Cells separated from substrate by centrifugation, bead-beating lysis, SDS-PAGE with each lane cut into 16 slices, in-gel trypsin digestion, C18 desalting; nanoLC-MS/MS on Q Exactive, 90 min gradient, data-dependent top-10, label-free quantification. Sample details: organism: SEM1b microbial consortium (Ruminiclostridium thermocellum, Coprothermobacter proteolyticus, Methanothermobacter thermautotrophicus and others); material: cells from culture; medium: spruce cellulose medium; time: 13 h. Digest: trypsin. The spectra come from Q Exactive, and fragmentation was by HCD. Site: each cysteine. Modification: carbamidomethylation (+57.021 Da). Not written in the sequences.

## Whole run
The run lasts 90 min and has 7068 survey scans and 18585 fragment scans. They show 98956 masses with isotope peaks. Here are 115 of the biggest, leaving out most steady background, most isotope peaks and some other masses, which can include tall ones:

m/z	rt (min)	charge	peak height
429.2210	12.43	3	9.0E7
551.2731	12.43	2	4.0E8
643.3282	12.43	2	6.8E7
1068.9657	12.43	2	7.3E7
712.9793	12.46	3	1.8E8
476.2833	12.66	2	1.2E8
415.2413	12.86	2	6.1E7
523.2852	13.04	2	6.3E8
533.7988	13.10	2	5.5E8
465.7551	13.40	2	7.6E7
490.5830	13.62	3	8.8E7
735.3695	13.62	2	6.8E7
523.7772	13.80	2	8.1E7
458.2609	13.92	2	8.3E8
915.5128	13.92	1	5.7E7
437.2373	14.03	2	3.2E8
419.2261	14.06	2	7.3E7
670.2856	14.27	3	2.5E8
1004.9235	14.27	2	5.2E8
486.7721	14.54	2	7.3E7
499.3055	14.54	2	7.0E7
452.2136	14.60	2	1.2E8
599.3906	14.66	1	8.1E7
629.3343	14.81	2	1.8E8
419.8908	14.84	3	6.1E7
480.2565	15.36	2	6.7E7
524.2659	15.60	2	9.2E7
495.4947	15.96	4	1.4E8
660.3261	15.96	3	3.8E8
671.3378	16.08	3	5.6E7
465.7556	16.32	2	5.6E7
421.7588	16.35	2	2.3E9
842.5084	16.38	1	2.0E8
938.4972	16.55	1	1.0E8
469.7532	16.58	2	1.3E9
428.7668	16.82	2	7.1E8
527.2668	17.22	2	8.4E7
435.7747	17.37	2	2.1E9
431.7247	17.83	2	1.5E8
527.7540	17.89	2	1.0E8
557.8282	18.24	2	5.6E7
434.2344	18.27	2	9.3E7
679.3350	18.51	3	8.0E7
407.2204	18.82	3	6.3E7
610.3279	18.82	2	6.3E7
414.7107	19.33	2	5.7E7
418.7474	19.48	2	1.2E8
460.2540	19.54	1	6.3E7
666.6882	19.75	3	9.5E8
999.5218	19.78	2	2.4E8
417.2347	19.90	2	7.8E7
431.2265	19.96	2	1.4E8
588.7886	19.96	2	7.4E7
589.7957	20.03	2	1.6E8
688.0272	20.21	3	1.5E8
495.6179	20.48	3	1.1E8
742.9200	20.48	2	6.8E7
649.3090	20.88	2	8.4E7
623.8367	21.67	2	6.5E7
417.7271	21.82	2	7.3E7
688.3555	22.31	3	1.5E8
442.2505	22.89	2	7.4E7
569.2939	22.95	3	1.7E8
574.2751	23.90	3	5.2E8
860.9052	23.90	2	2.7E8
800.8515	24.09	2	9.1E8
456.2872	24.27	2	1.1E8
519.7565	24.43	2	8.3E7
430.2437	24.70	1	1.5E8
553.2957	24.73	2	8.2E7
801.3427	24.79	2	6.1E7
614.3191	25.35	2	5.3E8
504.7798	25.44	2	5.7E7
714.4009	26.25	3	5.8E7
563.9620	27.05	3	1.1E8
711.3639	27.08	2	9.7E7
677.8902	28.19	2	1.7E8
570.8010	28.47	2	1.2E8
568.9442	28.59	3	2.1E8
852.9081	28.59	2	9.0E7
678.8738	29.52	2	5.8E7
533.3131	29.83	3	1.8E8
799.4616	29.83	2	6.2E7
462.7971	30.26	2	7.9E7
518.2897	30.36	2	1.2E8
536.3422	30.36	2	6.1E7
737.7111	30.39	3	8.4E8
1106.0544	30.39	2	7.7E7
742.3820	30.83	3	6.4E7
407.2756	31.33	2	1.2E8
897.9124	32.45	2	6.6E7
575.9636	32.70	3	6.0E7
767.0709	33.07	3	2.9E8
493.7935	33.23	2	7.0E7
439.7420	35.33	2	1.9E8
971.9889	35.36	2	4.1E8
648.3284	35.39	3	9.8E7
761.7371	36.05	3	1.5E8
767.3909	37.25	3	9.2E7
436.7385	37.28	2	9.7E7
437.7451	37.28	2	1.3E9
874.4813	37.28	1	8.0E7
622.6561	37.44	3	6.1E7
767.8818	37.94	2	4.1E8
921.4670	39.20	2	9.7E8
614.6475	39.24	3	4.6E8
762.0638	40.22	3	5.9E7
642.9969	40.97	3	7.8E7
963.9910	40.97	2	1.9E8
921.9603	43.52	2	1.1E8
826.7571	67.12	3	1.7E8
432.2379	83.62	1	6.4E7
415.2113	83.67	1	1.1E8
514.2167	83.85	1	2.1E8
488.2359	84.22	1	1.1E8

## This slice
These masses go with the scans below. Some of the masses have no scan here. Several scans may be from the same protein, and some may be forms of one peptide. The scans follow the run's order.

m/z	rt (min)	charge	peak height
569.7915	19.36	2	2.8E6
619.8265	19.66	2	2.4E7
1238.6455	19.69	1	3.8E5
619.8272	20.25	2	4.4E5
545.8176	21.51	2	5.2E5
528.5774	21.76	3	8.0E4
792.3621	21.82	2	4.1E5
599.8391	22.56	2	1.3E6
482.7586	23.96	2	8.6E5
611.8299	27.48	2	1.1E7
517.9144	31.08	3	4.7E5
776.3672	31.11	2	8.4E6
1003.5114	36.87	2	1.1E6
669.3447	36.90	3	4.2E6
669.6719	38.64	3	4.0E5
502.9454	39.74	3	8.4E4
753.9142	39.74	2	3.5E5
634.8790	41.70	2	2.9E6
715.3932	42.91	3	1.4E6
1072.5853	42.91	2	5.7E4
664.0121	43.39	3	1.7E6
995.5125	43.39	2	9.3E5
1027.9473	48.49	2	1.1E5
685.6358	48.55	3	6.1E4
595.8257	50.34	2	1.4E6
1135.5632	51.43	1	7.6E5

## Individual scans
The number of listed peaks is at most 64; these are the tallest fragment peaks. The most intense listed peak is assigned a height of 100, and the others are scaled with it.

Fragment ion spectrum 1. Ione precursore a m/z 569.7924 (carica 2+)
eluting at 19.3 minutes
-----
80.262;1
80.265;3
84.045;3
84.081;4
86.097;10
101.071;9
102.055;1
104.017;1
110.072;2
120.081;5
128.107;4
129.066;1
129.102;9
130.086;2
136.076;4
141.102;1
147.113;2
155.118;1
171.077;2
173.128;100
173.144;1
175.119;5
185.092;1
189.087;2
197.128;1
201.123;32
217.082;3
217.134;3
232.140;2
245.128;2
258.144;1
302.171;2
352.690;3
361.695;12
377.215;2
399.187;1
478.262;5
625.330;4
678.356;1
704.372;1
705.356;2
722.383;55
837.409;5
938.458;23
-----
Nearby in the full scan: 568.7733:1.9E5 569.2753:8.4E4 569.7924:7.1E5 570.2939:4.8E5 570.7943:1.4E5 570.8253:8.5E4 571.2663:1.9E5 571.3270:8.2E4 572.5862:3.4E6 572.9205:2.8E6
Hits:
1. TVTDPFTTTR [99%]
Protein: Histidine kinase (Cst_c09410, L7VMQ8, Thermoclostridium stercorarium)
Assignments:
y1+	175.119
y3+	377.215
y4+	478.262
y5+	625.330
y6+	722.383
y6++	361.695
y7+	837.409
y8+	938.458
b2+	201.123
b3+	302.171
y6-H2O+	704.372
y6-NH3+	705.356
y6-H2O++	352.690
b4-H2O+	399.187
a2+	173.128
int TD-CO	189.087
int TD	217.082
int PF-CO	217.134
int PF	245.128
F immonium	120.081

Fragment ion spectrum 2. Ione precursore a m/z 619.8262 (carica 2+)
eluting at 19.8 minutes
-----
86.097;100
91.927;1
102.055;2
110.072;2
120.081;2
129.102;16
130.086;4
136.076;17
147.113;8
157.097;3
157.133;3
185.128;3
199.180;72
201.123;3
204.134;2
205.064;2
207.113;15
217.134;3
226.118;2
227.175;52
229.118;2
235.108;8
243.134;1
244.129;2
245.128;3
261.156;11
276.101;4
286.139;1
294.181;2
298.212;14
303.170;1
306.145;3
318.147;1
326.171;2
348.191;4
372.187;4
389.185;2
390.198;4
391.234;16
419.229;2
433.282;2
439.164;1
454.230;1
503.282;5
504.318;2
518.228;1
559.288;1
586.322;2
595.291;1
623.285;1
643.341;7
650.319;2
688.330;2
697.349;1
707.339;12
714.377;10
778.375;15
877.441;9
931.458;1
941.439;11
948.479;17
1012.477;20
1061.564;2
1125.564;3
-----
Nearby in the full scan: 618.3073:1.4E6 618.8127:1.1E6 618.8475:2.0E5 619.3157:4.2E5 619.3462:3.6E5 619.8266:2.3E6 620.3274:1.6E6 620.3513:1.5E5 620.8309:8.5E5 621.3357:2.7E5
Hits:
1. ILAYAGM[Oxidation]LENK [99%]
Protein: Pyruvate/ketoisovalerate oxidoreductase, catalytic domain-containing protein (Cthe_0864, A3DDR9, Acetivibrio thermocellus)
Assignments:
y1+	147.113
y2+	261.156
y3+	390.198
y4+	503.282
y5+	650.319
y6+	707.339
y7+	778.375
y8+	941.439
y9+	1012.477
y10+	1125.564
b2+	227.175
b3+	298.212
y1-H2O+	129.102
y1-NH3+	130.086
y2-NH3+	244.129
y3-H2O+	372.187
y5-CH4SO+	586.322
y6-CH4SO+	643.341
y7-CH4SO+	714.377
y8-CH4SO+	877.441
y9-CH4SO+	948.479
y10-CH4SO+	1061.564
a2+	199.180
int LA-CO	157.133
int LA	185.128
int GM[Oxidation]	205.064
int AY-CO	207.113
int AY	235.108
int LE	243.134
int AGM[Oxidation]	276.101
int AYA	306.145
int GM[Oxidation]L	318.147
int LAY	348.191
int AGM[Oxidation]L	389.185
int LAYA	419.229
int YAGM[Oxidation]	439.164
L/I immonium	86.097
E immonium	102.055
Y immonium	136.076

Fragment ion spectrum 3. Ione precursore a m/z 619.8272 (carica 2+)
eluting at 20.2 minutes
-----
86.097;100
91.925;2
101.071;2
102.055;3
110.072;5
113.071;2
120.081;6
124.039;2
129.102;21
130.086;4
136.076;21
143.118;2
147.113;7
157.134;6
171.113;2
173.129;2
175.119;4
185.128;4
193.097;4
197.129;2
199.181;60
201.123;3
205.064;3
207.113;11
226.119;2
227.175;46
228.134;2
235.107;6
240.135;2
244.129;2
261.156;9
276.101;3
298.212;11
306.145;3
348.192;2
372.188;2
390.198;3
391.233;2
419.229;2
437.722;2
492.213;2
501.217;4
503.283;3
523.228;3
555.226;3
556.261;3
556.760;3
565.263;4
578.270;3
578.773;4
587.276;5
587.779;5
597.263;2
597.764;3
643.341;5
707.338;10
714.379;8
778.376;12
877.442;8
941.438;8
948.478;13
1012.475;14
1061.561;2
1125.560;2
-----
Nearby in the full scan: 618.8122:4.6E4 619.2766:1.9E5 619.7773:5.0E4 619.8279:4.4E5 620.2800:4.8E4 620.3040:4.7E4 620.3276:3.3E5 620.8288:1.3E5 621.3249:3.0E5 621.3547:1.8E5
The same precursor as scan 2 and at about the same time. Shared peaks include that scan's y2+, y3+, y4+, y6+, y7+, y8+, y9+ and y10+.
Hits:
1. ILAYAGM[Oxidation]LENK [99%]
Protein: Pyruvate/ketoisovalerate oxidoreductase, catalytic domain-containing protein (Cthe_0864, A3DDR9, Acetivibrio thermocellus)
Assignments:
y1+	147.113
y2+	261.156
y3+	390.198
y4+	503.283
y6+	707.338
y7+	778.376
y8+	941.438
y9+	1012.475
y10+	1125.560
b2+	227.175
b3+	298.212
y1-H2O+	129.102
y1-NH3+	130.086
y2-NH3+	244.129
y3-H2O+	372.188
y6-CH4SO+	643.341
y7-CH4SO+	714.379
y8-CH4SO+	877.442
y9-CH4SO+	948.478
y10-CH4SO+	1061.561
a2+	199.181
int LA-CO	157.134
int LA	185.128
int GM[Oxidation]	205.064
int AY-CO	207.113
int AY	235.107
int AGM[Oxidation]	276.101
int AYA	306.145
int LAY	348.192
int LAYA	419.229
L/I immonium	86.097
E immonium	102.055
Y immonium	136.076

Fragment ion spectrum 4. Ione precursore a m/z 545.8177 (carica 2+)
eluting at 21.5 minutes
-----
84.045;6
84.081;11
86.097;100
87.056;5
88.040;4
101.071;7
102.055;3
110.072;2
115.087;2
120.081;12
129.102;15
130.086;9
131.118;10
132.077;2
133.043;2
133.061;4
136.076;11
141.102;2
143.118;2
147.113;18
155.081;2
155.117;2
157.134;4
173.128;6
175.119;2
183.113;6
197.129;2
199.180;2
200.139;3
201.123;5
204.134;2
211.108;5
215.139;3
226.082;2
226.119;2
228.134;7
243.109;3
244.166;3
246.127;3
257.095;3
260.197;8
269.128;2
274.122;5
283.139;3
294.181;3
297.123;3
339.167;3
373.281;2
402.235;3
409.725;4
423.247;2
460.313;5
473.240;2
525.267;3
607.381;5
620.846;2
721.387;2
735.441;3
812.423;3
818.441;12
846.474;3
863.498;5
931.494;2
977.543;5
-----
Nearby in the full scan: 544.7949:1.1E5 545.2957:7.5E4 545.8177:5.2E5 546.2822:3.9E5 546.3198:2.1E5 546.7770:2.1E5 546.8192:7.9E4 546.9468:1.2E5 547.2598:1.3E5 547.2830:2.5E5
Hits:
1. INQQFSIIK [99%]
Protein: M50 family peptidase (Cthe_1036, A3DE89, Acetivibrio thermocellus)
Assignments:
y1+	147.113
y2+	260.197
y3+	373.281
y4+	460.313
y5+	607.381
y6+	735.441
y7+	863.498
y8+	977.543
b2+	228.134
y1-H2O+	129.102
y1-NH3+	130.086
y7-NH3+	846.474
y7-H2O++	423.247
b2-NH3+	211.108
b3-NH3+	339.167
a2+	200.139
int SI-CO	173.128
int SI-H2O	183.113
int SI	201.123
int NQ	243.109
Q-NH3 immonium	84.045
K-NH3 immonium	84.081
L/I immonium	86.097
N immonium	87.056
Q immonium	101.071
F immonium	120.081

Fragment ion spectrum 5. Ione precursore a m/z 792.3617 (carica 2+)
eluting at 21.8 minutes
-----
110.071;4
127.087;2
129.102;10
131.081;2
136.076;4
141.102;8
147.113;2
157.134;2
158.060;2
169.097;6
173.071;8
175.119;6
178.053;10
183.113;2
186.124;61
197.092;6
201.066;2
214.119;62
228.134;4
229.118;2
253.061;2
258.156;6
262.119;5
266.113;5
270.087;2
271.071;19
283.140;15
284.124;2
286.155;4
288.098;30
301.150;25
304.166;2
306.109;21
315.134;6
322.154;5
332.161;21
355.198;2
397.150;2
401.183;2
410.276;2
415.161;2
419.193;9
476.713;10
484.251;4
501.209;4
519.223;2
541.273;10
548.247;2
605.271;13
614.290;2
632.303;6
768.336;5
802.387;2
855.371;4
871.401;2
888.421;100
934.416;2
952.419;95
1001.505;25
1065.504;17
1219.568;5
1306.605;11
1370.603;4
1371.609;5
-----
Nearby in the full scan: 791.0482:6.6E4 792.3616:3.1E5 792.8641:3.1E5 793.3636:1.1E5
Hits:
1. NVSW[Dioxidation]LPSYGPEM[Oxidation]R [90%]
Protein: Pyruvate/ketoisovalerate oxidoreductase, catalytic domain-containing protein (Cthe_0864, A3DDR9, Acetivibrio thermocellus)
Assignments:
y1+	175.119
y2+	322.154
y4+	548.247
y5+	605.271
y6+	768.336
y7+	855.371
y8+	952.419
y8++	476.713
y9+	1065.504
y11+	1370.603
b2+	214.119
b3+	301.150
b4+	519.223
b5+	632.303
y2-CH4SO+	258.156
y4-CH4SO+	484.251
y5-CH4SO+	541.273
y8-CH4SO+	888.421
y8-H2O+	934.416
y9-CH4SO+	1001.505
y10-CH4SO+	1219.568
y11-CH4SO+	1306.605
b2-NH3+	197.092
b3-H2O+	283.140
b3-NH3+	284.124
b4-H2O+	501.209
b5-H2O+	614.290
a2+	186.124
int SW[Dioxidation]-H2O	288.098
int W[Dioxidation]L-CO	304.166
int SW[Dioxidation]	306.109
int W[Dioxidation]L	332.161
int SW[Dioxidation]L-H2O	401.183
int SW[Dioxidation]L	419.193
Y immonium	136.076
y11+ iso1	1371.609

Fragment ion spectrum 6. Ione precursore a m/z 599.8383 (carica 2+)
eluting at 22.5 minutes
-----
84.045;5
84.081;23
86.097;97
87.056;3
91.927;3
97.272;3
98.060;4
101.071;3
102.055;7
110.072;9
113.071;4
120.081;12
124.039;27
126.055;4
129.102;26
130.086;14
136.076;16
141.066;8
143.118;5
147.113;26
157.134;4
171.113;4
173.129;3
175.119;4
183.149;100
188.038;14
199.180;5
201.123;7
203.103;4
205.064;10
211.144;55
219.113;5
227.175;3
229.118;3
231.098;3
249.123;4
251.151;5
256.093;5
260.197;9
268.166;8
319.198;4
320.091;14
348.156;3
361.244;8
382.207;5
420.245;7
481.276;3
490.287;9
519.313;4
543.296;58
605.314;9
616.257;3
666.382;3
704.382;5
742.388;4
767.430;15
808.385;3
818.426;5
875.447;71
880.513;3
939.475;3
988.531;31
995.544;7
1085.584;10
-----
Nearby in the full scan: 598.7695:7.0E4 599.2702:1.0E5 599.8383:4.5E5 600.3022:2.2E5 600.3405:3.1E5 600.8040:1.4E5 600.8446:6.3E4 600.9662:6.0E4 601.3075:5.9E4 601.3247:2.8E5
Hits:
1. IPLGNVDETLK [99%]
Protein: Histidine kinase (Cst_c09410, L7VMQ8, Thermoclostridium stercorarium)
Assignments:
y1+	147.113
y2+	260.197
y3+	361.244
y4+	490.287
y5+	605.314
y6+	704.382
y7+	818.426
y8+	875.447
y9+	988.531
y10+	1085.584
y10++	543.296
b2+	211.144
b9+	939.475
y1-H2O+	129.102
y1-NH3+	130.086
a2+	183.149
int LG-CO	143.118
int LG	171.113
int ET-CO	203.103
int ET	231.098
int PLG	268.166
int PLGN	382.207
int PLGNV	481.276
E-H2O immonium	84.045
K-NH3 immonium	84.081
L/I immonium	86.097
N immonium	87.056
E immonium	102.055

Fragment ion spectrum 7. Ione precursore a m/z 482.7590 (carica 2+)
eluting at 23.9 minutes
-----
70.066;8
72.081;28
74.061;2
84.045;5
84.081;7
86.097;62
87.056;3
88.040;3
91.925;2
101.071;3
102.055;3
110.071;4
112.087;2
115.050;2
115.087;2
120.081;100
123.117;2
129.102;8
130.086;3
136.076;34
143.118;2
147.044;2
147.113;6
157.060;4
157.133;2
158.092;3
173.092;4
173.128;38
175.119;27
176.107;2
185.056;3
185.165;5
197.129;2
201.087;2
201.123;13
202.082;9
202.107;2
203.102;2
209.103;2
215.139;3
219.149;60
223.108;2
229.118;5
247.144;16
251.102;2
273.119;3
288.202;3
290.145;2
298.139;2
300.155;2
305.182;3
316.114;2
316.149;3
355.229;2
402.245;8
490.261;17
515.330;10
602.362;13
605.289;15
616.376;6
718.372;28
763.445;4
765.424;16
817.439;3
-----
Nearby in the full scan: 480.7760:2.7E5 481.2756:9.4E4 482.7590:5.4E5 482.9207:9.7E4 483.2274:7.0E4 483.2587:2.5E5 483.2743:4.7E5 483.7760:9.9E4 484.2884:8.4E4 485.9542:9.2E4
Hits:
1. FVIDSIDR [99%]
Protein: Histidine kinase (Cst_c09410, L7VMQ8, Thermoclostridium stercorarium)
Assignments:
y1+	175.119
y2+	290.145
y4+	490.261
y5+	605.289
y6+	718.372
y7+	817.439
b2+	247.144
y1-NH3+	158.092
y2-NH3+	273.119
a2+	219.149
int SI-CO	173.128
int SI	201.123
int ID	229.118
int IDS-H2O	298.139
int IDS	316.149
V immonium	72.081
L/I immonium	86.097
D immonium	88.040
R-NH3 immonium	112.087
F immonium	120.081

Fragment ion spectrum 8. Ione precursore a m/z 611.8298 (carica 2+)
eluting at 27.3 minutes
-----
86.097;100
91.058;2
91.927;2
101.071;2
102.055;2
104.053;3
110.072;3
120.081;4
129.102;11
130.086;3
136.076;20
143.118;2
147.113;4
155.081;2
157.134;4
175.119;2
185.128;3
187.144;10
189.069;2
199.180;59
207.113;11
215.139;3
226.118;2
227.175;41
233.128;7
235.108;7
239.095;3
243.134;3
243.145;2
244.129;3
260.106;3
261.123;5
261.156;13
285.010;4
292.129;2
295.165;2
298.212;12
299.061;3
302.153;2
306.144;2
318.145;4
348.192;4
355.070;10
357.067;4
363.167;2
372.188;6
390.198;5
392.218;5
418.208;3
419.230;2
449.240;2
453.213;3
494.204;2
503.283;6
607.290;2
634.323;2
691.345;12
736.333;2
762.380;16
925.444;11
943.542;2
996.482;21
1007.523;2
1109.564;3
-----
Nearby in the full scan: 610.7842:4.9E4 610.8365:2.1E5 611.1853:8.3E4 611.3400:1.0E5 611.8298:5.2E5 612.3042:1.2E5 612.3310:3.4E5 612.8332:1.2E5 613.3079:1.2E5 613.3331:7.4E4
Against scan 2, this peptide measures about 15.99 Da lighter. Shared peaks include scan 2's b2+, b3+, y1+, y2+, y3+ and y4+. Shifted by that mass: scan 2's y5+ to 634.323, y6+ to 691.345, y7+ to 762.380, y8+ to 925.444, y9+ to 996.482.
Hits:
1. ILAYAGMLENK [99%]
Protein: Pyruvate/ketoisovalerate oxidoreductase, catalytic domain-containing protein (Cthe_0864, A3DDR9, Acetivibrio thermocellus)
Assignments:
y1+	147.113
y2+	261.156
y3+	390.198
y4+	503.283
y5+	634.323
y6+	691.345
y7+	762.380
y8+	925.444
y9+	996.482
y10+	1109.564
b2+	227.175
b3+	298.212
y1-H2O+	129.102
y1-NH3+	130.086
y2-H2O+	243.145
y2-NH3+	244.129
y3-H2O+	372.188
a2+	199.180
int LA-CO	157.134
int LA	185.128
int GM	189.069
int AY-CO	207.113
int LE-CO	215.139
int AY	235.108
int LE	243.134
int AGM	260.106
int YAG	292.129
int GML	302.153
int AYA	306.144
int LAY	348.192
int AYAG	363.167
int LAYA	419.230
L/I immonium	86.097
E immonium	102.055
M immonium	104.053
Y immonium	136.076

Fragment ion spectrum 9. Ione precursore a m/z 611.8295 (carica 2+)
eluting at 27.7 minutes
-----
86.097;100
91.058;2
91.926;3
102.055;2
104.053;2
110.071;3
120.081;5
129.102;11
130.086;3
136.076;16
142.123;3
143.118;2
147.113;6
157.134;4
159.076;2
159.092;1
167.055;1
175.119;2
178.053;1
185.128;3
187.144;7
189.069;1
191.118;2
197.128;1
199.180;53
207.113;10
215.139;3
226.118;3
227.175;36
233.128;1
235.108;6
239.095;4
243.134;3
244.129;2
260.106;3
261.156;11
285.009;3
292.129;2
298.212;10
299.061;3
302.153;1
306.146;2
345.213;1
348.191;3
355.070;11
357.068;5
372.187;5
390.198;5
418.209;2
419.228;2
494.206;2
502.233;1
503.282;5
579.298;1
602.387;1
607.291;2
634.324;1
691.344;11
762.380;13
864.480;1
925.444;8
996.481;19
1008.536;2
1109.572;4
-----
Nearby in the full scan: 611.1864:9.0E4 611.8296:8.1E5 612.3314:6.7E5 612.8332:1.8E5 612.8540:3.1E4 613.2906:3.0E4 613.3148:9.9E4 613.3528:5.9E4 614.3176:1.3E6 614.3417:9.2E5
The same precursor as scan 8 and at about the same time. The peaks in common include that scan's y3+, y4+, y5+, y6+, y7+, y8+, y9+ and y10+.
Hits:
1. ILAYAGMLENK [99%]
Protein: Pyruvate/ketoisovalerate oxidoreductase, catalytic domain-containing protein (Cthe_0864, A3DDR9, Acetivibrio thermocellus)
Assignments:
y1+	147.113
y2+	261.156
y3+	390.198
y4+	503.282
y5+	634.324
y6+	691.344
y7+	762.380
y8+	925.444
y9+	996.481
y10+	1109.572
b2+	227.175
b3+	298.212
y1-H2O+	129.102
y1-NH3+	130.086
y2-NH3+	244.129
y3-H2O+	372.187
a2+	199.180
int LA-CO	157.134
int LA	185.128
int GM	189.069
int AY-CO	207.113
int LE-CO	215.139
int AY	235.108
int LE	243.134
int AGM	260.106
int YAG	292.129
int GML	302.153
int AYA	306.146
int LAY	348.191
int LAYA	419.228
L/I immonium	86.097
E immonium	102.055
M immonium	104.053
Y immonium	136.076

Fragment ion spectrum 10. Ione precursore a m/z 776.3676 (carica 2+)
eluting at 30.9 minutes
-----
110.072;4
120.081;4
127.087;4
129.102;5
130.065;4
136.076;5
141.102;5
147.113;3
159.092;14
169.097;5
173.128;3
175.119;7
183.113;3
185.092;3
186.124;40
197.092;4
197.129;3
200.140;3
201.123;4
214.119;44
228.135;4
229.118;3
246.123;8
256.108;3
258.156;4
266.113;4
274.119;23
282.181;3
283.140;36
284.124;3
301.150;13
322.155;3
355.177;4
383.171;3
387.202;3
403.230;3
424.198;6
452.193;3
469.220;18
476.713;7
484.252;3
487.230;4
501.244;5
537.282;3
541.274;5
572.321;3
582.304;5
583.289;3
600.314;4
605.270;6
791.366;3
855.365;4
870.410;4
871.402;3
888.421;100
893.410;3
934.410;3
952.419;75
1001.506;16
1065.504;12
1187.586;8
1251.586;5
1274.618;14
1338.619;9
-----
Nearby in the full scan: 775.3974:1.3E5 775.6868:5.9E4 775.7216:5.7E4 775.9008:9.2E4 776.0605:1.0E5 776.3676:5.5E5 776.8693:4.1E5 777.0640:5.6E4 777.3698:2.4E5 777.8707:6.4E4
Against scan 5, this peptide measures about 31.99 Da lighter. Recurring here: that scan's b3+, y1+, y2+, y5+, y7+, y8+, y8++ and y9+. Moved by the same mass: that scan's b4+ to 487.230, b5+ to 600.314, y11+ to 1338.619.
Hits:
1. NVSWLPSYGPEM[Oxidation]R [99%]
Protein: Pyruvate/ketoisovalerate oxidoreductase, catalytic domain-containing protein (Cthe_0864, A3DDR9, Acetivibrio thermocellus)
Assignments:
y1+	175.119
y2+	322.155
y5+	605.270
y7+	855.365
y8+	952.419
y8++	476.713
y9+	1065.504
y10+	1251.586
y11+	1338.619
b2+	214.119
b3+	301.150
b4+	487.230
b5+	600.314
y2-CH4SO+	258.156
y3-CH4SO+	387.202
y4-CH4SO+	484.252
y5-CH4SO+	541.274
y7-CH4SO+	791.366
y8-CH4SO+	888.421
y8-H2O+	934.410
y9-CH4SO+	1001.506
y10-CH4SO+	1187.586
y11-CH4SO+	1274.618
b2-NH3+	197.092
b3-H2O+	283.140
b3-NH3+	284.124
b4-H2O+	469.220
b5-H2O+	582.304
b5-NH3+	583.289
a2+	186.124
a5+	572.321
int PS	185.092
int SW-CO	246.123
int SW-H2O	256.108
int SW	274.119
Y immonium	136.076
W immonium	159.092

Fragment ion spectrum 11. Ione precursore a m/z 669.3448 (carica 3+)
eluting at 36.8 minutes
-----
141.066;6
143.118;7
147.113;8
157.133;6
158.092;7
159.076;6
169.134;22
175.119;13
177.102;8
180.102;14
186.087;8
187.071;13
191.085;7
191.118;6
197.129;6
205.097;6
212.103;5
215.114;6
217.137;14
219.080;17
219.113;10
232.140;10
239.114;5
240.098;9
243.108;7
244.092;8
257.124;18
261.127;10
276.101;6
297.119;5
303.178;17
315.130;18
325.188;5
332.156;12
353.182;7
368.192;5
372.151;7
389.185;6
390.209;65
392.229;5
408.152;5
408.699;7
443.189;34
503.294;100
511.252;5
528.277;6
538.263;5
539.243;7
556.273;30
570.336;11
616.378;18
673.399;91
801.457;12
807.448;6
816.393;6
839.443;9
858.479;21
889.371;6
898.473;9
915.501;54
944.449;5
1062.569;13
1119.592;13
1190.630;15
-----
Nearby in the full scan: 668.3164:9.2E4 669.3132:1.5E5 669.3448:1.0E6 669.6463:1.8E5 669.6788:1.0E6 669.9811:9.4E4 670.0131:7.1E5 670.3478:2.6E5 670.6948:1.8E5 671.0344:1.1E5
Hits:
1. ADQQIIM[Oxidation]AGFGGQGILSAGR [99%]
Protein: Pyruvate/ketoisovalerate oxidoreductase, catalytic domain-containing protein (Cthe_0864, A3DDR9, Acetivibrio thermocellus)
Assignments:
y1+	175.119
y2+	232.140
y3+	303.178
y4+	390.209
y5+	503.294
y6+	616.378
y7+	673.399
y8+	801.457
y9+	858.479
y10+	915.501
y11+	1062.569
y12+	1119.592
y13+	1190.630
b2+	187.071
b3+	315.130
b4+	443.189
b5+	556.273
b7+	816.393
b9+	944.449
y1-NH3+	158.092
y2-NH3+	215.114
y8-H2O++	392.229
y10-NH3+	898.473
b3-H2O+	297.119
b5-H2O+	538.263
b5-NH3+	539.243
a2+	159.076
a5+	528.277
int GF-CO	177.102
int GQ	186.087
int M[Oxidation]A-CO	191.085
int GF	205.097
int M[Oxidation]A	219.080
int GGQ	243.108
int DQ	244.092
int QQ	257.124
int IM[Oxidation]	261.127
int M[Oxidation]AG	276.101
int DQQ	372.151
int IM[Oxidation]AG	389.185

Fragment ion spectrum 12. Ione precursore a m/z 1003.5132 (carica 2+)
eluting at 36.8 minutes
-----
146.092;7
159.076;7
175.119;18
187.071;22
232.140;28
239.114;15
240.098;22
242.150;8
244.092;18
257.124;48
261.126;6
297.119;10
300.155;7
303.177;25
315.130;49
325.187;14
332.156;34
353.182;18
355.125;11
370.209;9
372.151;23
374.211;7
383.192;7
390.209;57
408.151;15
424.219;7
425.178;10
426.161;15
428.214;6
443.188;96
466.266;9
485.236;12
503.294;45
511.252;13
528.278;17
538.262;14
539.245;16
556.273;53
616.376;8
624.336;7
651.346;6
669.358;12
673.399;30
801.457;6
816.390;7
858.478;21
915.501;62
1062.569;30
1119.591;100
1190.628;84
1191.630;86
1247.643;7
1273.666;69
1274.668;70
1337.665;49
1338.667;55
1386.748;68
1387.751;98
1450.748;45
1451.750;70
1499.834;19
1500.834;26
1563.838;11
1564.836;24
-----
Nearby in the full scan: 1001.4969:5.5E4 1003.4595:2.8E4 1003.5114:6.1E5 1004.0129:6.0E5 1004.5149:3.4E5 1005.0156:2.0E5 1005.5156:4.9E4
The same neutral mass as scan 11, at another charge and at about the same time. Shared peaks include that scan's y6+, y7+, y8+, y9+, y10+, y11+, y12+ and y13+.
Hits:
1. ADQQIIM[Oxidation]AGFGGQGILSAGR [99%]
Protein: Pyruvate/ketoisovalerate oxidoreductase, catalytic domain-containing protein (Cthe_0864, A3DDR9, Acetivibrio thermocellus)
Assignments:
y1+	175.119
y2+	232.140
y3+	303.177
y4+	390.209
y5+	503.294
y6+	616.376
y7+	673.399
y8+	801.457
y9+	858.478
y10+	915.501
y11+	1062.569
y12+	1119.591
y13+	1190.628
y14+	1337.665
y15+	1450.748
y16+	1563.838
b2+	187.071
b3+	315.130
b4+	443.188
b5+	556.273
b6+	669.358
b7+	816.390
y14-CH4SO+	1273.666
y15-CH4SO+	1386.748
y16-CH4SO+	1499.834
b3-H2O+	297.119
b4-H2O+	425.178
b4-NH3+	426.161
b5-H2O+	538.262
b5-NH3+	539.245
b6-H2O+	651.346
a2+	159.076
a5+	528.278
int QI	242.150
int DQ	244.092
int QQ	257.124
int IM[Oxidation]	261.126
int QQI	370.209
int DQQ	372.151
int IIM[Oxidation]	374.211
int DQQI	485.236
y13+ iso1	1191.630
y14-CH4SO+ iso1	1274.668
y14+ iso1	1338.667
y15-CH4SO+ iso1	1387.751
y15+ iso1	1451.750
y16-CH4SO+ iso1	1500.834

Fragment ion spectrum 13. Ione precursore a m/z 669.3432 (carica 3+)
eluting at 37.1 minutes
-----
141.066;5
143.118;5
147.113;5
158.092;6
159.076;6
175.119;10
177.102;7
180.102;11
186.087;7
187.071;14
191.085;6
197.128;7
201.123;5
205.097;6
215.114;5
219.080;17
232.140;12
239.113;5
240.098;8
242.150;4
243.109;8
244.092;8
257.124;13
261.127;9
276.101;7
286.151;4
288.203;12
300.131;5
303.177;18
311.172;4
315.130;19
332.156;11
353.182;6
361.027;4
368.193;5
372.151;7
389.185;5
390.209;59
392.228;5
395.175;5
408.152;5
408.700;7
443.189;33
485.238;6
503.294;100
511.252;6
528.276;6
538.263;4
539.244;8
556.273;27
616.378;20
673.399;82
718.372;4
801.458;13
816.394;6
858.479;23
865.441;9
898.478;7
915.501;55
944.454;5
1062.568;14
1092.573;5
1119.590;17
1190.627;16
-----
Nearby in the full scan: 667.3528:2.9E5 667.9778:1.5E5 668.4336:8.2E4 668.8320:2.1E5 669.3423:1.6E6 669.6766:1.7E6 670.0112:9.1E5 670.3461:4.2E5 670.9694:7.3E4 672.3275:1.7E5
The same neutral mass as scan 12, in a different charge state and at about the same time. Recurring here: scan 12's y6+, y7+, y8+, y9+, y10+, y11+, y12+ and y13+.
Hits:
1. ADQQIIM[Oxidation]AGFGGQGILSAGR [99%]
Protein: Pyruvate/ketoisovalerate oxidoreductase, catalytic domain-containing protein (Cthe_0864, A3DDR9, Acetivibrio thermocellus)
Assignments:
y1+	175.119
y2+	232.140
y3+	303.177
y4+	390.209
y5+	503.294
y6+	616.378
y7+	673.399
y8+	801.458
y9+	858.479
y10+	915.501
y11+	1062.568
y12+	1119.590
y13+	1190.627
b2+	187.071
b3+	315.130
b4+	443.189
b5+	556.273
b7+	816.394
b9+	944.454
y1-NH3+	158.092
y2-NH3+	215.114
y3-NH3+	286.151
y8-H2O++	392.228
y10-NH3+	898.478
b5-H2O+	538.263
b5-NH3+	539.244
a2+	159.076
a5+	528.276
int GF-CO	177.102
int GQ	186.087
int M[Oxidation]A-CO	191.085
int LS	201.123
int GF	205.097
int M[Oxidation]A	219.080
int QI	242.150
int GGQ	243.109
int DQ	244.092
int QQ	257.124
int IM[Oxidation]	261.127
int M[Oxidation]AG	276.101
int GGQG	300.131
int DQQ	372.151
int IM[Oxidation]AG	389.185
int DQQI	485.238

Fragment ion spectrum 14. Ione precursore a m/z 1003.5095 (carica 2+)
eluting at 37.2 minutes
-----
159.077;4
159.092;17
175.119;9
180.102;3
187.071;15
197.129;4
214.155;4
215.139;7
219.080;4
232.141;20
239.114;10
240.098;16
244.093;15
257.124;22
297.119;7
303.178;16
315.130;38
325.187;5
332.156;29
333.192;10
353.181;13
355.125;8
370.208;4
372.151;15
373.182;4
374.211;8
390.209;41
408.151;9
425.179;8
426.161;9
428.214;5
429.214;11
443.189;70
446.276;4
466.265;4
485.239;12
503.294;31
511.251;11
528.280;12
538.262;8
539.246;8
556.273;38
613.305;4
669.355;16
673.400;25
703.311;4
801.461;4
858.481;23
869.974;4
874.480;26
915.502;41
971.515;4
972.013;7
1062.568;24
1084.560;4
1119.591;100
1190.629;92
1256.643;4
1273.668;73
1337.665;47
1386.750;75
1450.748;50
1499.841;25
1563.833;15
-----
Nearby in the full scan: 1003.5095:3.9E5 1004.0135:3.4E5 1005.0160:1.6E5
The same neutral mass as scan 13, in a different charge state and at about the same time. Shared peaks include that scan's y5+, y7+, y8+, y9+, y10+, y11+, y12+ and y13+.
Hits:
1. ADQQIIM[Oxidation]AGFGGQGILSAGR [99%]
Protein: Pyruvate/ketoisovalerate oxidoreductase, catalytic domain-containing protein (Cthe_0864, A3DDR9, Acetivibrio thermocellus)
Assignments:
y1+	175.119
y2+	232.141
y3+	303.178
y4+	390.209
y5+	503.294
y7+	673.400
y8+	801.461
y9+	858.481
y10+	915.502
y11+	1062.568
y12+	1119.591
y13+	1190.629
y14+	1337.665
y15+	1450.748
y16+	1563.833
b2+	187.071
b3+	315.130
b4+	443.189
b5+	556.273
b6+	669.355
y4-NH3+	373.182
y14-CH4SO+	1273.668
y15-CH4SO+	1386.750
y16-CH4SO+	1499.841
b3-H2O+	297.119
b4-H2O+	425.179
b4-NH3+	426.161
b5-H2O+	538.262
b5-NH3+	539.246
a2+	159.077
a5+	528.280
prec-CH4SO++	971.515
int M[Oxidation]A	219.080
int DQ	244.093
int QQ	257.124
int QQI	370.208
int DQQ	372.151
int IIM[Oxidation]	374.211
int DQQI	485.239
prec-CH4SO++ iso1	972.013

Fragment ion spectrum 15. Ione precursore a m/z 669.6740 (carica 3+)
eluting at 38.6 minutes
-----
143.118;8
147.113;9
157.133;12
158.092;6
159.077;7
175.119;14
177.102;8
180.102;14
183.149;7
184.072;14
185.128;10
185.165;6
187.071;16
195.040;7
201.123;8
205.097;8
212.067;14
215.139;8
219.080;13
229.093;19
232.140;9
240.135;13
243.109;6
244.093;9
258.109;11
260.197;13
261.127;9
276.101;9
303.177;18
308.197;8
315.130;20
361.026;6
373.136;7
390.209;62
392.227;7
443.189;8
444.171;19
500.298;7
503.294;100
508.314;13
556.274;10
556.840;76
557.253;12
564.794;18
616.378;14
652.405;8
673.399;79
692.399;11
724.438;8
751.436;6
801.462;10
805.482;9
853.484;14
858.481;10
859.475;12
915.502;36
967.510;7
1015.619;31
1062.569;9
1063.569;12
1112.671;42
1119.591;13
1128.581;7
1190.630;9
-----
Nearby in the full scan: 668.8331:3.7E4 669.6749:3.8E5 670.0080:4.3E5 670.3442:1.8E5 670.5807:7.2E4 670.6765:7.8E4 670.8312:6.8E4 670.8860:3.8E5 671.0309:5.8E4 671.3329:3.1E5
Hits:
1. ADQQIIM[Oxidation]AGFGGQGILSAGR via the M+1 peak [65%]
2. ADQQ[Deamidated]IIM[Oxidation]AGFGGQGILSAGR [25%]
Either deamidation, or the instrument picked a heavier isotope.
Protein: Pyruvate/ketoisovalerate oxidoreductase, catalytic domain-containing protein (Cthe_0864, A3DDR9, Acetivibrio thermocellus)
Assignments (first sequence):
y1+	175.119
y2+	232.140
y3+	303.177
y4+	390.209
y5+	503.294
y6+	616.378
y7+	673.399
y8+	801.462
y9+	858.481
y10+	915.502
y11+	1062.569
y12+	1119.591
y13+	1190.630
b2+	187.071
b3+	315.130
b4+	443.189
b5+	556.274
y1-NH3+	158.092
y8-H2O++	392.227
a2+	159.077
int GF-CO	177.102
int LS	201.123
int GF	205.097
int M[Oxidation]A	219.080
int GGQ	243.109
int DQ	244.093
int IM[Oxidation]	261.127
int M[Oxidation]AG	276.101
y11+ iso1	1063.569

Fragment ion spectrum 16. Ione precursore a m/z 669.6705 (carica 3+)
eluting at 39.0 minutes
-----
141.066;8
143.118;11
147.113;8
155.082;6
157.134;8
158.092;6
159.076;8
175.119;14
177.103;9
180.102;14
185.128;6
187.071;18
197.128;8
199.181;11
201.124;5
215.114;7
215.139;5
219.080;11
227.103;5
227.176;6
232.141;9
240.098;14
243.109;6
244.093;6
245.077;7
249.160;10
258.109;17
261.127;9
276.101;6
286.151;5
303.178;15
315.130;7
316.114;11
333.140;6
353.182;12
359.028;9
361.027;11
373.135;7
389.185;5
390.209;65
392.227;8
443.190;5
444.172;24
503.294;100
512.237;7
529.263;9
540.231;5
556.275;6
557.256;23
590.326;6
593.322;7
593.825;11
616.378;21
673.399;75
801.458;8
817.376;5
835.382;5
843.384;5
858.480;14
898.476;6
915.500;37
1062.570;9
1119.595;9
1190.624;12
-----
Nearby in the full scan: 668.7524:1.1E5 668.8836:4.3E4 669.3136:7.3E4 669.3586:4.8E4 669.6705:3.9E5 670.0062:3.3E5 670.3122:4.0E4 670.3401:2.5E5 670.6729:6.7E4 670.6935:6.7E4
Relative to scan 11, this peptide measures about 0.98 Da heavier. Recurring here: scan 11's y6+, y7+, y8+, y9+, y10+, y11+, y12+ and y13+. Moved by the same mass: scan 11's b3+ to 316.114, b4+ to 444.172, b5+ to 557.256, b7+ to 817.376.
Hits:
1. ADQ[Deamidated]QIIM[Oxidation]AGFGGQGILSAGR [70%]
2. ADQQ[Deamidated]IIM[Oxidation]AGFGGQGILSAGR [25%]
Positional isomers that this scan does not fully resolve.
Protein: Pyruvate/ketoisovalerate oxidoreductase, catalytic domain-containing protein (Cthe_0864, A3DDR9, Acetivibrio thermocellus)
Assignments (first sequence):
y1+	175.119
y2+	232.141
y3+	303.178
y4+	390.209
y5+	503.294
y6+	616.378
y7+	673.399
y8+	801.458
y9+	858.480
y10+	915.500
y11+	1062.570
y12+	1119.595
y13+	1190.624
b2+	187.071
b3+	316.114
b4+	444.172
b5+	557.256
b7+	817.376
y1-NH3+	158.092
y2-NH3+	215.114
y3-NH3+	286.151
y8-H2O++	392.227
y10-NH3+	898.476
b5-NH3+	540.231
a2+	159.076
a5+	529.263
int II-CO	199.181
int LS	201.124
int M[Oxidation]A	219.080
int II	227.176
int GGQ	243.109
int DQ[Deamidated]	245.077
int Q[Deamidated]Q	258.109
int IM[Oxidation]	261.127
int M[Oxidation]AG	276.101
int DQ[Deamidated]Q	373.135
int IM[Oxidation]AG	389.185

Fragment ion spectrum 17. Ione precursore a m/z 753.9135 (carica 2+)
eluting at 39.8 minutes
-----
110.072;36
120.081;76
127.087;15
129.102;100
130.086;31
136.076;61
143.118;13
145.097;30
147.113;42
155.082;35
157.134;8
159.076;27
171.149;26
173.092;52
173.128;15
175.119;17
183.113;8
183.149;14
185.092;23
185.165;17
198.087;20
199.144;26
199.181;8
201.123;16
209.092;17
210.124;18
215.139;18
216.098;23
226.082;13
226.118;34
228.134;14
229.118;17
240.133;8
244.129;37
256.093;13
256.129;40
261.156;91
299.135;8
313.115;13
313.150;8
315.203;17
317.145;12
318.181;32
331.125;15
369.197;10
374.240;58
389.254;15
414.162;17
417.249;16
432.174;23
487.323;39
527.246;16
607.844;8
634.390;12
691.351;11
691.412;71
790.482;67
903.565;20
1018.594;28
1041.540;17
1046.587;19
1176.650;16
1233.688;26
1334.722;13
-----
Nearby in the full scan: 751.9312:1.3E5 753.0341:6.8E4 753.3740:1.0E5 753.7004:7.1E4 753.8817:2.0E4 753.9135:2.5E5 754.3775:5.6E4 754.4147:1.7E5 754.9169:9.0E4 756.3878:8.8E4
Hits:
1. ATTGGTDIVGFIINK [99%]
Protein: YitT family protein (COPRO5265_0972, B5Y949, Coprothermobacter proteolyticus)
Assignments:
y1+	147.113
y2+	261.156
y3+	374.240
y4+	487.323
y5+	634.390
y6+	691.412
y7+	790.482
y8+	903.565
y9+	1018.594
y11+	1176.650
y12+	1233.688
y13+	1334.722
b2+	173.092
y1-H2O+	129.102
y1-NH3+	130.086
y2-NH3+	244.129
b2-H2O+	155.082
b3-H2O+	256.129
b4-H2O+	313.150
a2+	145.097
int TG	159.076
int TGG-H2O	198.087
int DI-CO	201.123
int TGG	216.098
int IN	228.134
int DI	229.118
int TTGG	317.145
int GFI	318.181
int GGTD	331.125
int IVGF	417.249
F immonium	120.081

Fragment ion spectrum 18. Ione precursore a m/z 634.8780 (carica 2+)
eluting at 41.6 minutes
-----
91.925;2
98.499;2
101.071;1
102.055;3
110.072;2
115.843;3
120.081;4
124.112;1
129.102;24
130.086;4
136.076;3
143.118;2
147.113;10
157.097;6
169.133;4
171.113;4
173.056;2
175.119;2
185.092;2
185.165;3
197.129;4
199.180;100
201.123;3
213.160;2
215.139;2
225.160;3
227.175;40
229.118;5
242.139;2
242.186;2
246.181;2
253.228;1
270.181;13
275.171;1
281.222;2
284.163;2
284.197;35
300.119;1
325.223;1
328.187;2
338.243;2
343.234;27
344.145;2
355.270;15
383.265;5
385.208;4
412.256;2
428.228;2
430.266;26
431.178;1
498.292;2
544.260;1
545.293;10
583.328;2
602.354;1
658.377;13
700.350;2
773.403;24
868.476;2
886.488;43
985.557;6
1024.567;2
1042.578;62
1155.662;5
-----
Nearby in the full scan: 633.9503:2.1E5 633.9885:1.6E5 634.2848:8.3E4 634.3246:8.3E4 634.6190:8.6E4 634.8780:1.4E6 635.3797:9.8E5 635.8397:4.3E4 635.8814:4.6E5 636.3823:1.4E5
Hits:
1. LIGVLDIDSPVK [99%]
Protein: GAF domain-containing protein (Cst_c11400, L7VNY0, Thermoclostridium stercorarium)
Assignments:
y1+	147.113
y2+	246.181
y3+	343.234
y4+	430.266
y5+	545.293
y6+	658.377
y7+	773.403
y8+	886.488
y9+	985.557
y10+	1042.578
y11+	1155.662
b2+	227.175
b3+	284.197
b4+	383.265
y1-H2O+	129.102
y1-NH3+	130.086
y3-H2O+	325.223
y4-H2O+	412.256
y8-H2O+	868.476
y10-H2O+	1024.567
a2+	199.180
a4+	355.270
int IG-CO	143.118
int GV	157.097
int PV-CO	169.133
int IG	171.113
int SP	185.092
int VL-CO	185.165
int PV	197.129
int LD-CO	201.123
int VL	213.160
int LD	229.118
int IGV	270.181
int SPV	284.163
int DSP	300.119
int VLD	328.187
int DID	344.145
int GVLD	385.208
int DIDS	431.178

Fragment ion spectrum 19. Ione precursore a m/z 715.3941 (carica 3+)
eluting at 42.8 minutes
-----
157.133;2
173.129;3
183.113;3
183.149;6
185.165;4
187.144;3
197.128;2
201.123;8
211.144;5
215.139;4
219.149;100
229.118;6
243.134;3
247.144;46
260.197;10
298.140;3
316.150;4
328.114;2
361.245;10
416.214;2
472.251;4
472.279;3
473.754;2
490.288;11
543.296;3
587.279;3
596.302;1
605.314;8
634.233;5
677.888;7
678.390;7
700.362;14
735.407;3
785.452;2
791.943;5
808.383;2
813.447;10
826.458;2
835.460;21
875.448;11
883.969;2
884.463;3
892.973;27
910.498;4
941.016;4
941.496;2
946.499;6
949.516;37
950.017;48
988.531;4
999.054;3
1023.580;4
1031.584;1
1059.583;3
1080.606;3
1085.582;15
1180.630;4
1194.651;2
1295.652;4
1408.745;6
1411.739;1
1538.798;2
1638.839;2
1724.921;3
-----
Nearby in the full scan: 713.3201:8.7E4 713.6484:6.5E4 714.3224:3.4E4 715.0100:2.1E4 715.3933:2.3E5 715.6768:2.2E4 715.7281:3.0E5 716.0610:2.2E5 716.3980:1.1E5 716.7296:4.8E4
Relative to scan 6, this peptide measures about 945.50 Da heavier. Recurring here: that scan's y2+, y3+, y4+, y5+, y8+, y9+, y10+ and y10++.
Hits:
1. FVIDSIDRIPLGNVDETLK [99%]
Protein: Histidine kinase (Cst_c09410, L7VMQ8, Thermoclostridium stercorarium)
Assignments:
y2+	260.197
y3+	361.245
y4+	490.288
y5+	605.314
y8+	875.448
y9+	988.531
y10+	1085.582
y10++	543.296
y12++	677.888
y13++	735.407
y14++	791.943
y15++	835.460
y16++	892.973
y17++	949.516
y18++	999.054
b2+	247.144
b8+	946.499
b8++	473.754
b9+	1059.583
y4-H2O+	472.279
y15-H2O++	826.458
y16-NH3++	884.463
a2+	219.149
a9+	1031.584
int SI-CO	173.129
int SI-H2O	183.113
int IP-CO	183.149
int TL-CO	187.144
int TL-H2O	197.128
int SI	201.123
int IP	211.144
int TL	215.139
int ID	229.118
int IDS-H2O	298.140
int IDS	316.150
int SIDR	472.251
int PLGNVD	596.302
y12++ iso1	678.390
y17++ iso1	950.017

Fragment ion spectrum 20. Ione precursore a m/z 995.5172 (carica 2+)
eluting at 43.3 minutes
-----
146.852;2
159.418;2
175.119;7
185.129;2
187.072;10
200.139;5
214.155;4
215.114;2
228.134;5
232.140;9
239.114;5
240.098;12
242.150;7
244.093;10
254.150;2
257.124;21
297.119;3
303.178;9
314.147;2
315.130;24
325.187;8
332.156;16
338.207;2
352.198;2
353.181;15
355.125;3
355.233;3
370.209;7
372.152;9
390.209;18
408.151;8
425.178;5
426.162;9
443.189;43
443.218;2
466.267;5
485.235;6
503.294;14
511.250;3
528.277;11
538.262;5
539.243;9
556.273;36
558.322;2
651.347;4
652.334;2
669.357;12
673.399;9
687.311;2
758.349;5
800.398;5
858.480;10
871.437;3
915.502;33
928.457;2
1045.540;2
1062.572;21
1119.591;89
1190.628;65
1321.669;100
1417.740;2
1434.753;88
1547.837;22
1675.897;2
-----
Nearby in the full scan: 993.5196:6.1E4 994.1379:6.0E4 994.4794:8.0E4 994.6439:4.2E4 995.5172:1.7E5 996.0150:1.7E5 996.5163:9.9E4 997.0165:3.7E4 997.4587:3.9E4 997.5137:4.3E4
Compared with scan 14, this peptide measures about 15.98 Da lighter. Shared peaks include scan 14's y4+, y5+, y7+, y9+, y10+, y11+, y12+ and y13+. Moved by the same mass: scan 14's y14+ to 1321.669, y15+ to 1434.753, y16+ to 1547.837.
Hits:
1. ADQQIIMAGFGGQGILSAGR [99%]
Protein: Pyruvate/ketoisovalerate oxidoreductase, catalytic domain-containing protein (Cthe_0864, A3DDR9, Acetivibrio thermocellus)
Assignments:
y1+	175.119
y2+	232.140
y3+	303.178
y4+	390.209
y5+	503.294
y7+	673.399
y9+	858.480
y10+	915.502
y11+	1062.572
y12+	1119.591
y13+	1190.628
y14+	1321.669
y15+	1434.753
y16+	1547.837
y17+	1675.897
b2+	187.072
b3+	315.130
b4+	443.189
b5+	556.273
b6+	669.357
b7+	800.398
b8+	871.437
b9+	928.457
y2-NH3+	215.114
y11-NH3+	1045.540
b3-H2O+	297.119
b4-H2O+	425.178
b4-NH3+	426.162
b5-H2O+	538.262
b5-NH3+	539.243
b6-H2O+	651.347
b6-NH3+	652.334
a5+	528.277
int QI-CO	214.155
int QI	242.150
int DQ	244.093
int QQ	257.124
int QII	355.233
int QQI	370.209
int DQQ	372.152
int DQQI	485.235

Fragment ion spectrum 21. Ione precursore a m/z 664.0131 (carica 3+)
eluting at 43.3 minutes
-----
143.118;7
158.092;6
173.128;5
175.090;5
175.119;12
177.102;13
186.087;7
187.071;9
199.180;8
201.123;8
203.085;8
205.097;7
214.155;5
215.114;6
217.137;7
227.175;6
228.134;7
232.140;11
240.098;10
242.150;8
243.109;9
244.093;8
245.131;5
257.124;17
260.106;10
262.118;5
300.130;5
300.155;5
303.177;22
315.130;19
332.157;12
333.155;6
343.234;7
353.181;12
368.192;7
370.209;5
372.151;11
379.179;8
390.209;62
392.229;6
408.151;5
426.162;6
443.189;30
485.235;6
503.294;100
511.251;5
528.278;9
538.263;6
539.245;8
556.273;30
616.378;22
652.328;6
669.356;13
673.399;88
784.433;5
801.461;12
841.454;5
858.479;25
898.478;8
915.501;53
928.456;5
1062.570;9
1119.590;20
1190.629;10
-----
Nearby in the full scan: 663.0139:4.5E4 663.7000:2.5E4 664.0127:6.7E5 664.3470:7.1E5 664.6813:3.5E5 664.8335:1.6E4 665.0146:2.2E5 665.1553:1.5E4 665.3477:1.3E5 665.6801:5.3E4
The same neutral mass as scan 20, at another charge and at about the same time. Recurring here: that scan's y4+, y5+, y7+, y9+, y10+, y11+, y12+ and y13+.
Hits:
1. ADQQIIMAGFGGQGILSAGR [99%]
Protein: Pyruvate/ketoisovalerate oxidoreductase, catalytic domain-containing protein (Cthe_0864, A3DDR9, Acetivibrio thermocellus)
Assignments:
y1+	175.119
y2+	232.140
y3+	303.177
y4+	390.209
y5+	503.294
y6+	616.378
y7+	673.399
y8+	801.461
y9+	858.479
y10+	915.501
y11+	1062.570
y12+	1119.590
y13+	1190.629
b2+	187.071
b3+	315.130
b4+	443.189
b5+	556.273
b6+	669.356
b9+	928.456
y1-NH3+	158.092
y2-NH3+	215.114
y8-NH3+	784.433
y8-H2O++	392.229
y9-NH3+	841.454
y10-NH3+	898.478
b4-NH3+	426.162
b5-H2O+	538.263
b5-NH3+	539.245
b6-NH3+	652.328
a5+	528.278
int LS-CO	173.128
int MA-CO	175.090
int GF-CO	177.102
int GQ	186.087
int II-CO	199.180
int LS	201.123
int MA	203.085
int GF	205.097
int QI-CO	214.155
int IM-CO	217.137
int II	227.175
int QI	242.150
int GGQ	243.109
int DQ	244.093
int IM	245.131
int QQ	257.124
int MAG	260.106
int GFG	262.118
int GGQG	300.130
int AGFG	333.155
int QQI	370.209
int DQQ	372.151
int DQQI	485.235

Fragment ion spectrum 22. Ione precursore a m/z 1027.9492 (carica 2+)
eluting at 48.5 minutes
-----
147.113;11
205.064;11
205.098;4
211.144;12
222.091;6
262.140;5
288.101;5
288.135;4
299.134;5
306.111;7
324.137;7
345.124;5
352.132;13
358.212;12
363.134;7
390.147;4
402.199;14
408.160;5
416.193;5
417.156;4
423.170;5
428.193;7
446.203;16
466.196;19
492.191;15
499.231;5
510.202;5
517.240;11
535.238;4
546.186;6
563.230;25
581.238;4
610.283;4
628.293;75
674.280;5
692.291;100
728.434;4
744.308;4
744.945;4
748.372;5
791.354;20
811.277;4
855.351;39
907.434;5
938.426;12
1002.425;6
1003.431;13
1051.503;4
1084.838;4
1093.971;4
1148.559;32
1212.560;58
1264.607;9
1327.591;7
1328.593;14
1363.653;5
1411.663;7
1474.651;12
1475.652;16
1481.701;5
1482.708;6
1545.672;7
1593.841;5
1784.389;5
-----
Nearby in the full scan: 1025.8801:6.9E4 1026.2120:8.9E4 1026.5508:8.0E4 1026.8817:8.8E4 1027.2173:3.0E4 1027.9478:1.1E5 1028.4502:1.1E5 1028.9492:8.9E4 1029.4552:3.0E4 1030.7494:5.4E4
Hits:
1. GTM[Oxidation]GFAFDPLFYPEGM[Oxidation]DK [98%]
Protein: dITP/XTP pyrophosphatase (HA285_06950, A0A7J4MY70, Methanothermobacter thermautotrophicus)
Assignments:
y1+	147.113
y2+	262.140
y4+	466.196
y6+	692.291
y7+	855.351
y8+	1002.425
y10+	1212.560
y11+	1327.591
y12+	1474.651
b3+	306.111
b4+	363.134
b5+	510.202
b6+	581.238
y4-CH4SO+	402.199
y6-CH4SO+	628.293
y6-H2O+	674.280
y7-CH4SO+	791.354
y8-CH4SO+	938.426
y9-CH4SO+	1051.503
y10-CH4SO+	1148.559
y13-CH4SO+	1481.701
b3-H2O+	288.101
b4-CH4SO+	299.134
b4-H2O+	345.124
b5-CH4SO+	446.203
b5-H2O+	492.191
b6-CH4SO+	517.240
b6-H2O+	563.230
int M[Oxidation]G	205.064
int GF	205.098
int PL	211.144
int M[Oxidation]GF	352.132
int PLF	358.212
int M[Oxidation]GFA	423.170
int PEGM[Oxidation]D	546.186
y12+ iso1	1475.652
y13-CH4SO+ iso1	1482.708

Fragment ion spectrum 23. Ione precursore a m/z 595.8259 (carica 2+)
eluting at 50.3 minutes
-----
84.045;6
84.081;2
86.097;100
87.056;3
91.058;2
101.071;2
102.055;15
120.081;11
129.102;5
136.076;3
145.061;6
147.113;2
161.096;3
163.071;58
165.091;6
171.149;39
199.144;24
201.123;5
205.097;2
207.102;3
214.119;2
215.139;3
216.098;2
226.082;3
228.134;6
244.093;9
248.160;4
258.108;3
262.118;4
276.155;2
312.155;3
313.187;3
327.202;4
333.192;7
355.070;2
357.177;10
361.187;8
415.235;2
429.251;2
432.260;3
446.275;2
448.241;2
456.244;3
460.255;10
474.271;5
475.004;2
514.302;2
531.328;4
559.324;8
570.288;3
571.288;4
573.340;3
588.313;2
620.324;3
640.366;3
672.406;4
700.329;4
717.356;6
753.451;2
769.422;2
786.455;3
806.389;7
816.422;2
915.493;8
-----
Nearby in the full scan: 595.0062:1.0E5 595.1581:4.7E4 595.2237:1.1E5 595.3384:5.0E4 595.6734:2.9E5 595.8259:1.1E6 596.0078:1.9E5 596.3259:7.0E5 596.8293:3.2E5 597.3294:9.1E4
Hits:
1. VVFGGVLNEISG [90%]
Protein: Histidine kinase (Cst_c09410, L7VMQ8, Thermoclostridium stercorarium)
Assignments:
y2+	163.071
y3+	276.155
b2+	199.144
b5+	460.255
b6+	559.324
b7+	672.406
b8+	786.455
b9+	915.493
y2-H2O+	145.061
b8-NH3+	769.422
a2+	171.149
a5+	432.260
a6+	531.328
int IS	201.123
int FG	205.097
int GGV	214.119
int NE-CO	216.098
int NE-H2O	226.082
int LN	228.134
int NE	244.093
int FGG	262.118
int VLN	327.202
int LNE	357.177
int VFGG	361.187
int VLNE	456.244
E-H2O immonium	84.045
L/I immonium	86.097
N immonium	87.056
E immonium	102.055
F immonium	120.081

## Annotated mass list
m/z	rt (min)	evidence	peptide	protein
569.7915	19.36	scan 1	TVTDPFTTTR	Histidine kinase (L7VMQ8)
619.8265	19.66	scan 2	ILAYAGM[Oxidation]LENK	Pyruvate/ketoisovalerate oxidoreductase, catalytic domain-containing protein (A3DDR9)
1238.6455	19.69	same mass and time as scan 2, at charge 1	ILAYAGM[Oxidation]LENK	Pyruvate/ketoisovalerate oxidoreductase, catalytic domain-containing protein (A3DDR9)
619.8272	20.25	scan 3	ILAYAGM[Oxidation]LENK	Pyruvate/ketoisovalerate oxidoreductase, catalytic domain-containing protein (A3DDR9)
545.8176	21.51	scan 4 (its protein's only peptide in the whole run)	INQQFSIIK	M50 family peptidase (A3DE89) (rests on one peptide)
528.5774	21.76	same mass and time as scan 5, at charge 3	NVSW[Dioxidation]LPSYGPEM[Oxidation]R	Pyruvate/ketoisovalerate oxidoreductase, catalytic domain-containing protein (A3DDR9)
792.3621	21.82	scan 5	NVSW[Dioxidation]LPSYGPEM[Oxidation]R	Pyruvate/ketoisovalerate oxidoreductase, catalytic domain-containing protein (A3DDR9)
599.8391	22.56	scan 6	IPLGNVDETLK	Histidine kinase (L7VMQ8)
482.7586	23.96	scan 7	FVIDSIDR	Histidine kinase (L7VMQ8)
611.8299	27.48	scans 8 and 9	ILAYAGMLENK	Pyruvate/ketoisovalerate oxidoreductase, catalytic domain-containing protein (A3DDR9)
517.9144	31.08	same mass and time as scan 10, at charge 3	NVSWLPSYGPEM[Oxidation]R	Pyruvate/ketoisovalerate oxidoreductase, catalytic domain-containing protein (A3DDR9)
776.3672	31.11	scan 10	NVSWLPSYGPEM[Oxidation]R	Pyruvate/ketoisovalerate oxidoreductase, catalytic domain-containing protein (A3DDR9)
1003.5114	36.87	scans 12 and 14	ADQQIIM[Oxidation]AGFGGQGILSAGR	Pyruvate/ketoisovalerate oxidoreductase, catalytic domain-containing protein (A3DDR9)
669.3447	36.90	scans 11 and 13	ADQQIIM[Oxidation]AGFGGQGILSAGR	Pyruvate/ketoisovalerate oxidoreductase, catalytic domain-containing protein (A3DDR9)
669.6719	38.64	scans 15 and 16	ADQ[Deamidated]QIIM[Oxidation]AGFGGQGILSAGR (site uncertain)	Pyruvate/ketoisovalerate oxidoreductase, catalytic domain-containing protein (A3DDR9)
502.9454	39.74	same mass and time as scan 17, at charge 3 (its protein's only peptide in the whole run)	ATTGGTDIVGFIINK	YitT family protein (B5Y949) (rests on one peptide)
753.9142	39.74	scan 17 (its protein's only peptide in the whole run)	ATTGGTDIVGFIINK	YitT family protein (B5Y949) (rests on one peptide)
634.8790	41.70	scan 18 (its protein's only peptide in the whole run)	LIGVLDIDSPVK	GAF domain-containing protein (L7VNY0) (rests on one peptide)
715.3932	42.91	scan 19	FVIDSIDRIPLGNVDETLK	Histidine kinase (L7VMQ8)
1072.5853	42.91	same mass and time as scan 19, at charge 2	FVIDSIDRIPLGNVDETLK	Histidine kinase (L7VMQ8)
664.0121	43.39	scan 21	ADQQIIMAGFGGQGILSAGR	Pyruvate/ketoisovalerate oxidoreductase, catalytic domain-containing protein (A3DDR9)
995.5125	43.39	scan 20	ADQQIIMAGFGGQGILSAGR	Pyruvate/ketoisovalerate oxidoreductase, catalytic domain-containing protein (A3DDR9)
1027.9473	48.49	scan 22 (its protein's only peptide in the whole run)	GTM[Oxidation]GFAFDPLFYPEGM[Oxidation]DK	dITP/XTP pyrophosphatase (A0A7J4MY70) (rests on one peptide)
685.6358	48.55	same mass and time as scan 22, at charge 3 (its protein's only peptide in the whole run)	GTM[Oxidation]GFAFDPLFYPEGM[Oxidation]DK	dITP/XTP pyrophosphatase (A0A7J4MY70) (rests on one peptide)
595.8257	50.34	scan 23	VVFGGVLNEISG	Histidine kinase (L7VMQ8)
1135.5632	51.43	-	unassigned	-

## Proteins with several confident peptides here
- Scans 1, 6, 7, 19 and 23: 5 peptides of Histidine kinase (Cst_c09410, L7VMQ8, Thermoclostridium stercorarium). These scans cover residues 52-61, 100-118 and 175-186 of its 186 residues.
- Scans 2, 3, 5, 8, 9, 10, 11, 12, 13, 14, 15, 16, 20 and 21: 3 peptides of Pyruvate/ketoisovalerate oxidoreductase, catalytic domain-containing protein (Cthe_0864, A3DDR9, Acetivibrio thermocellus). These scans cover residues 2-45 of its 179 residues.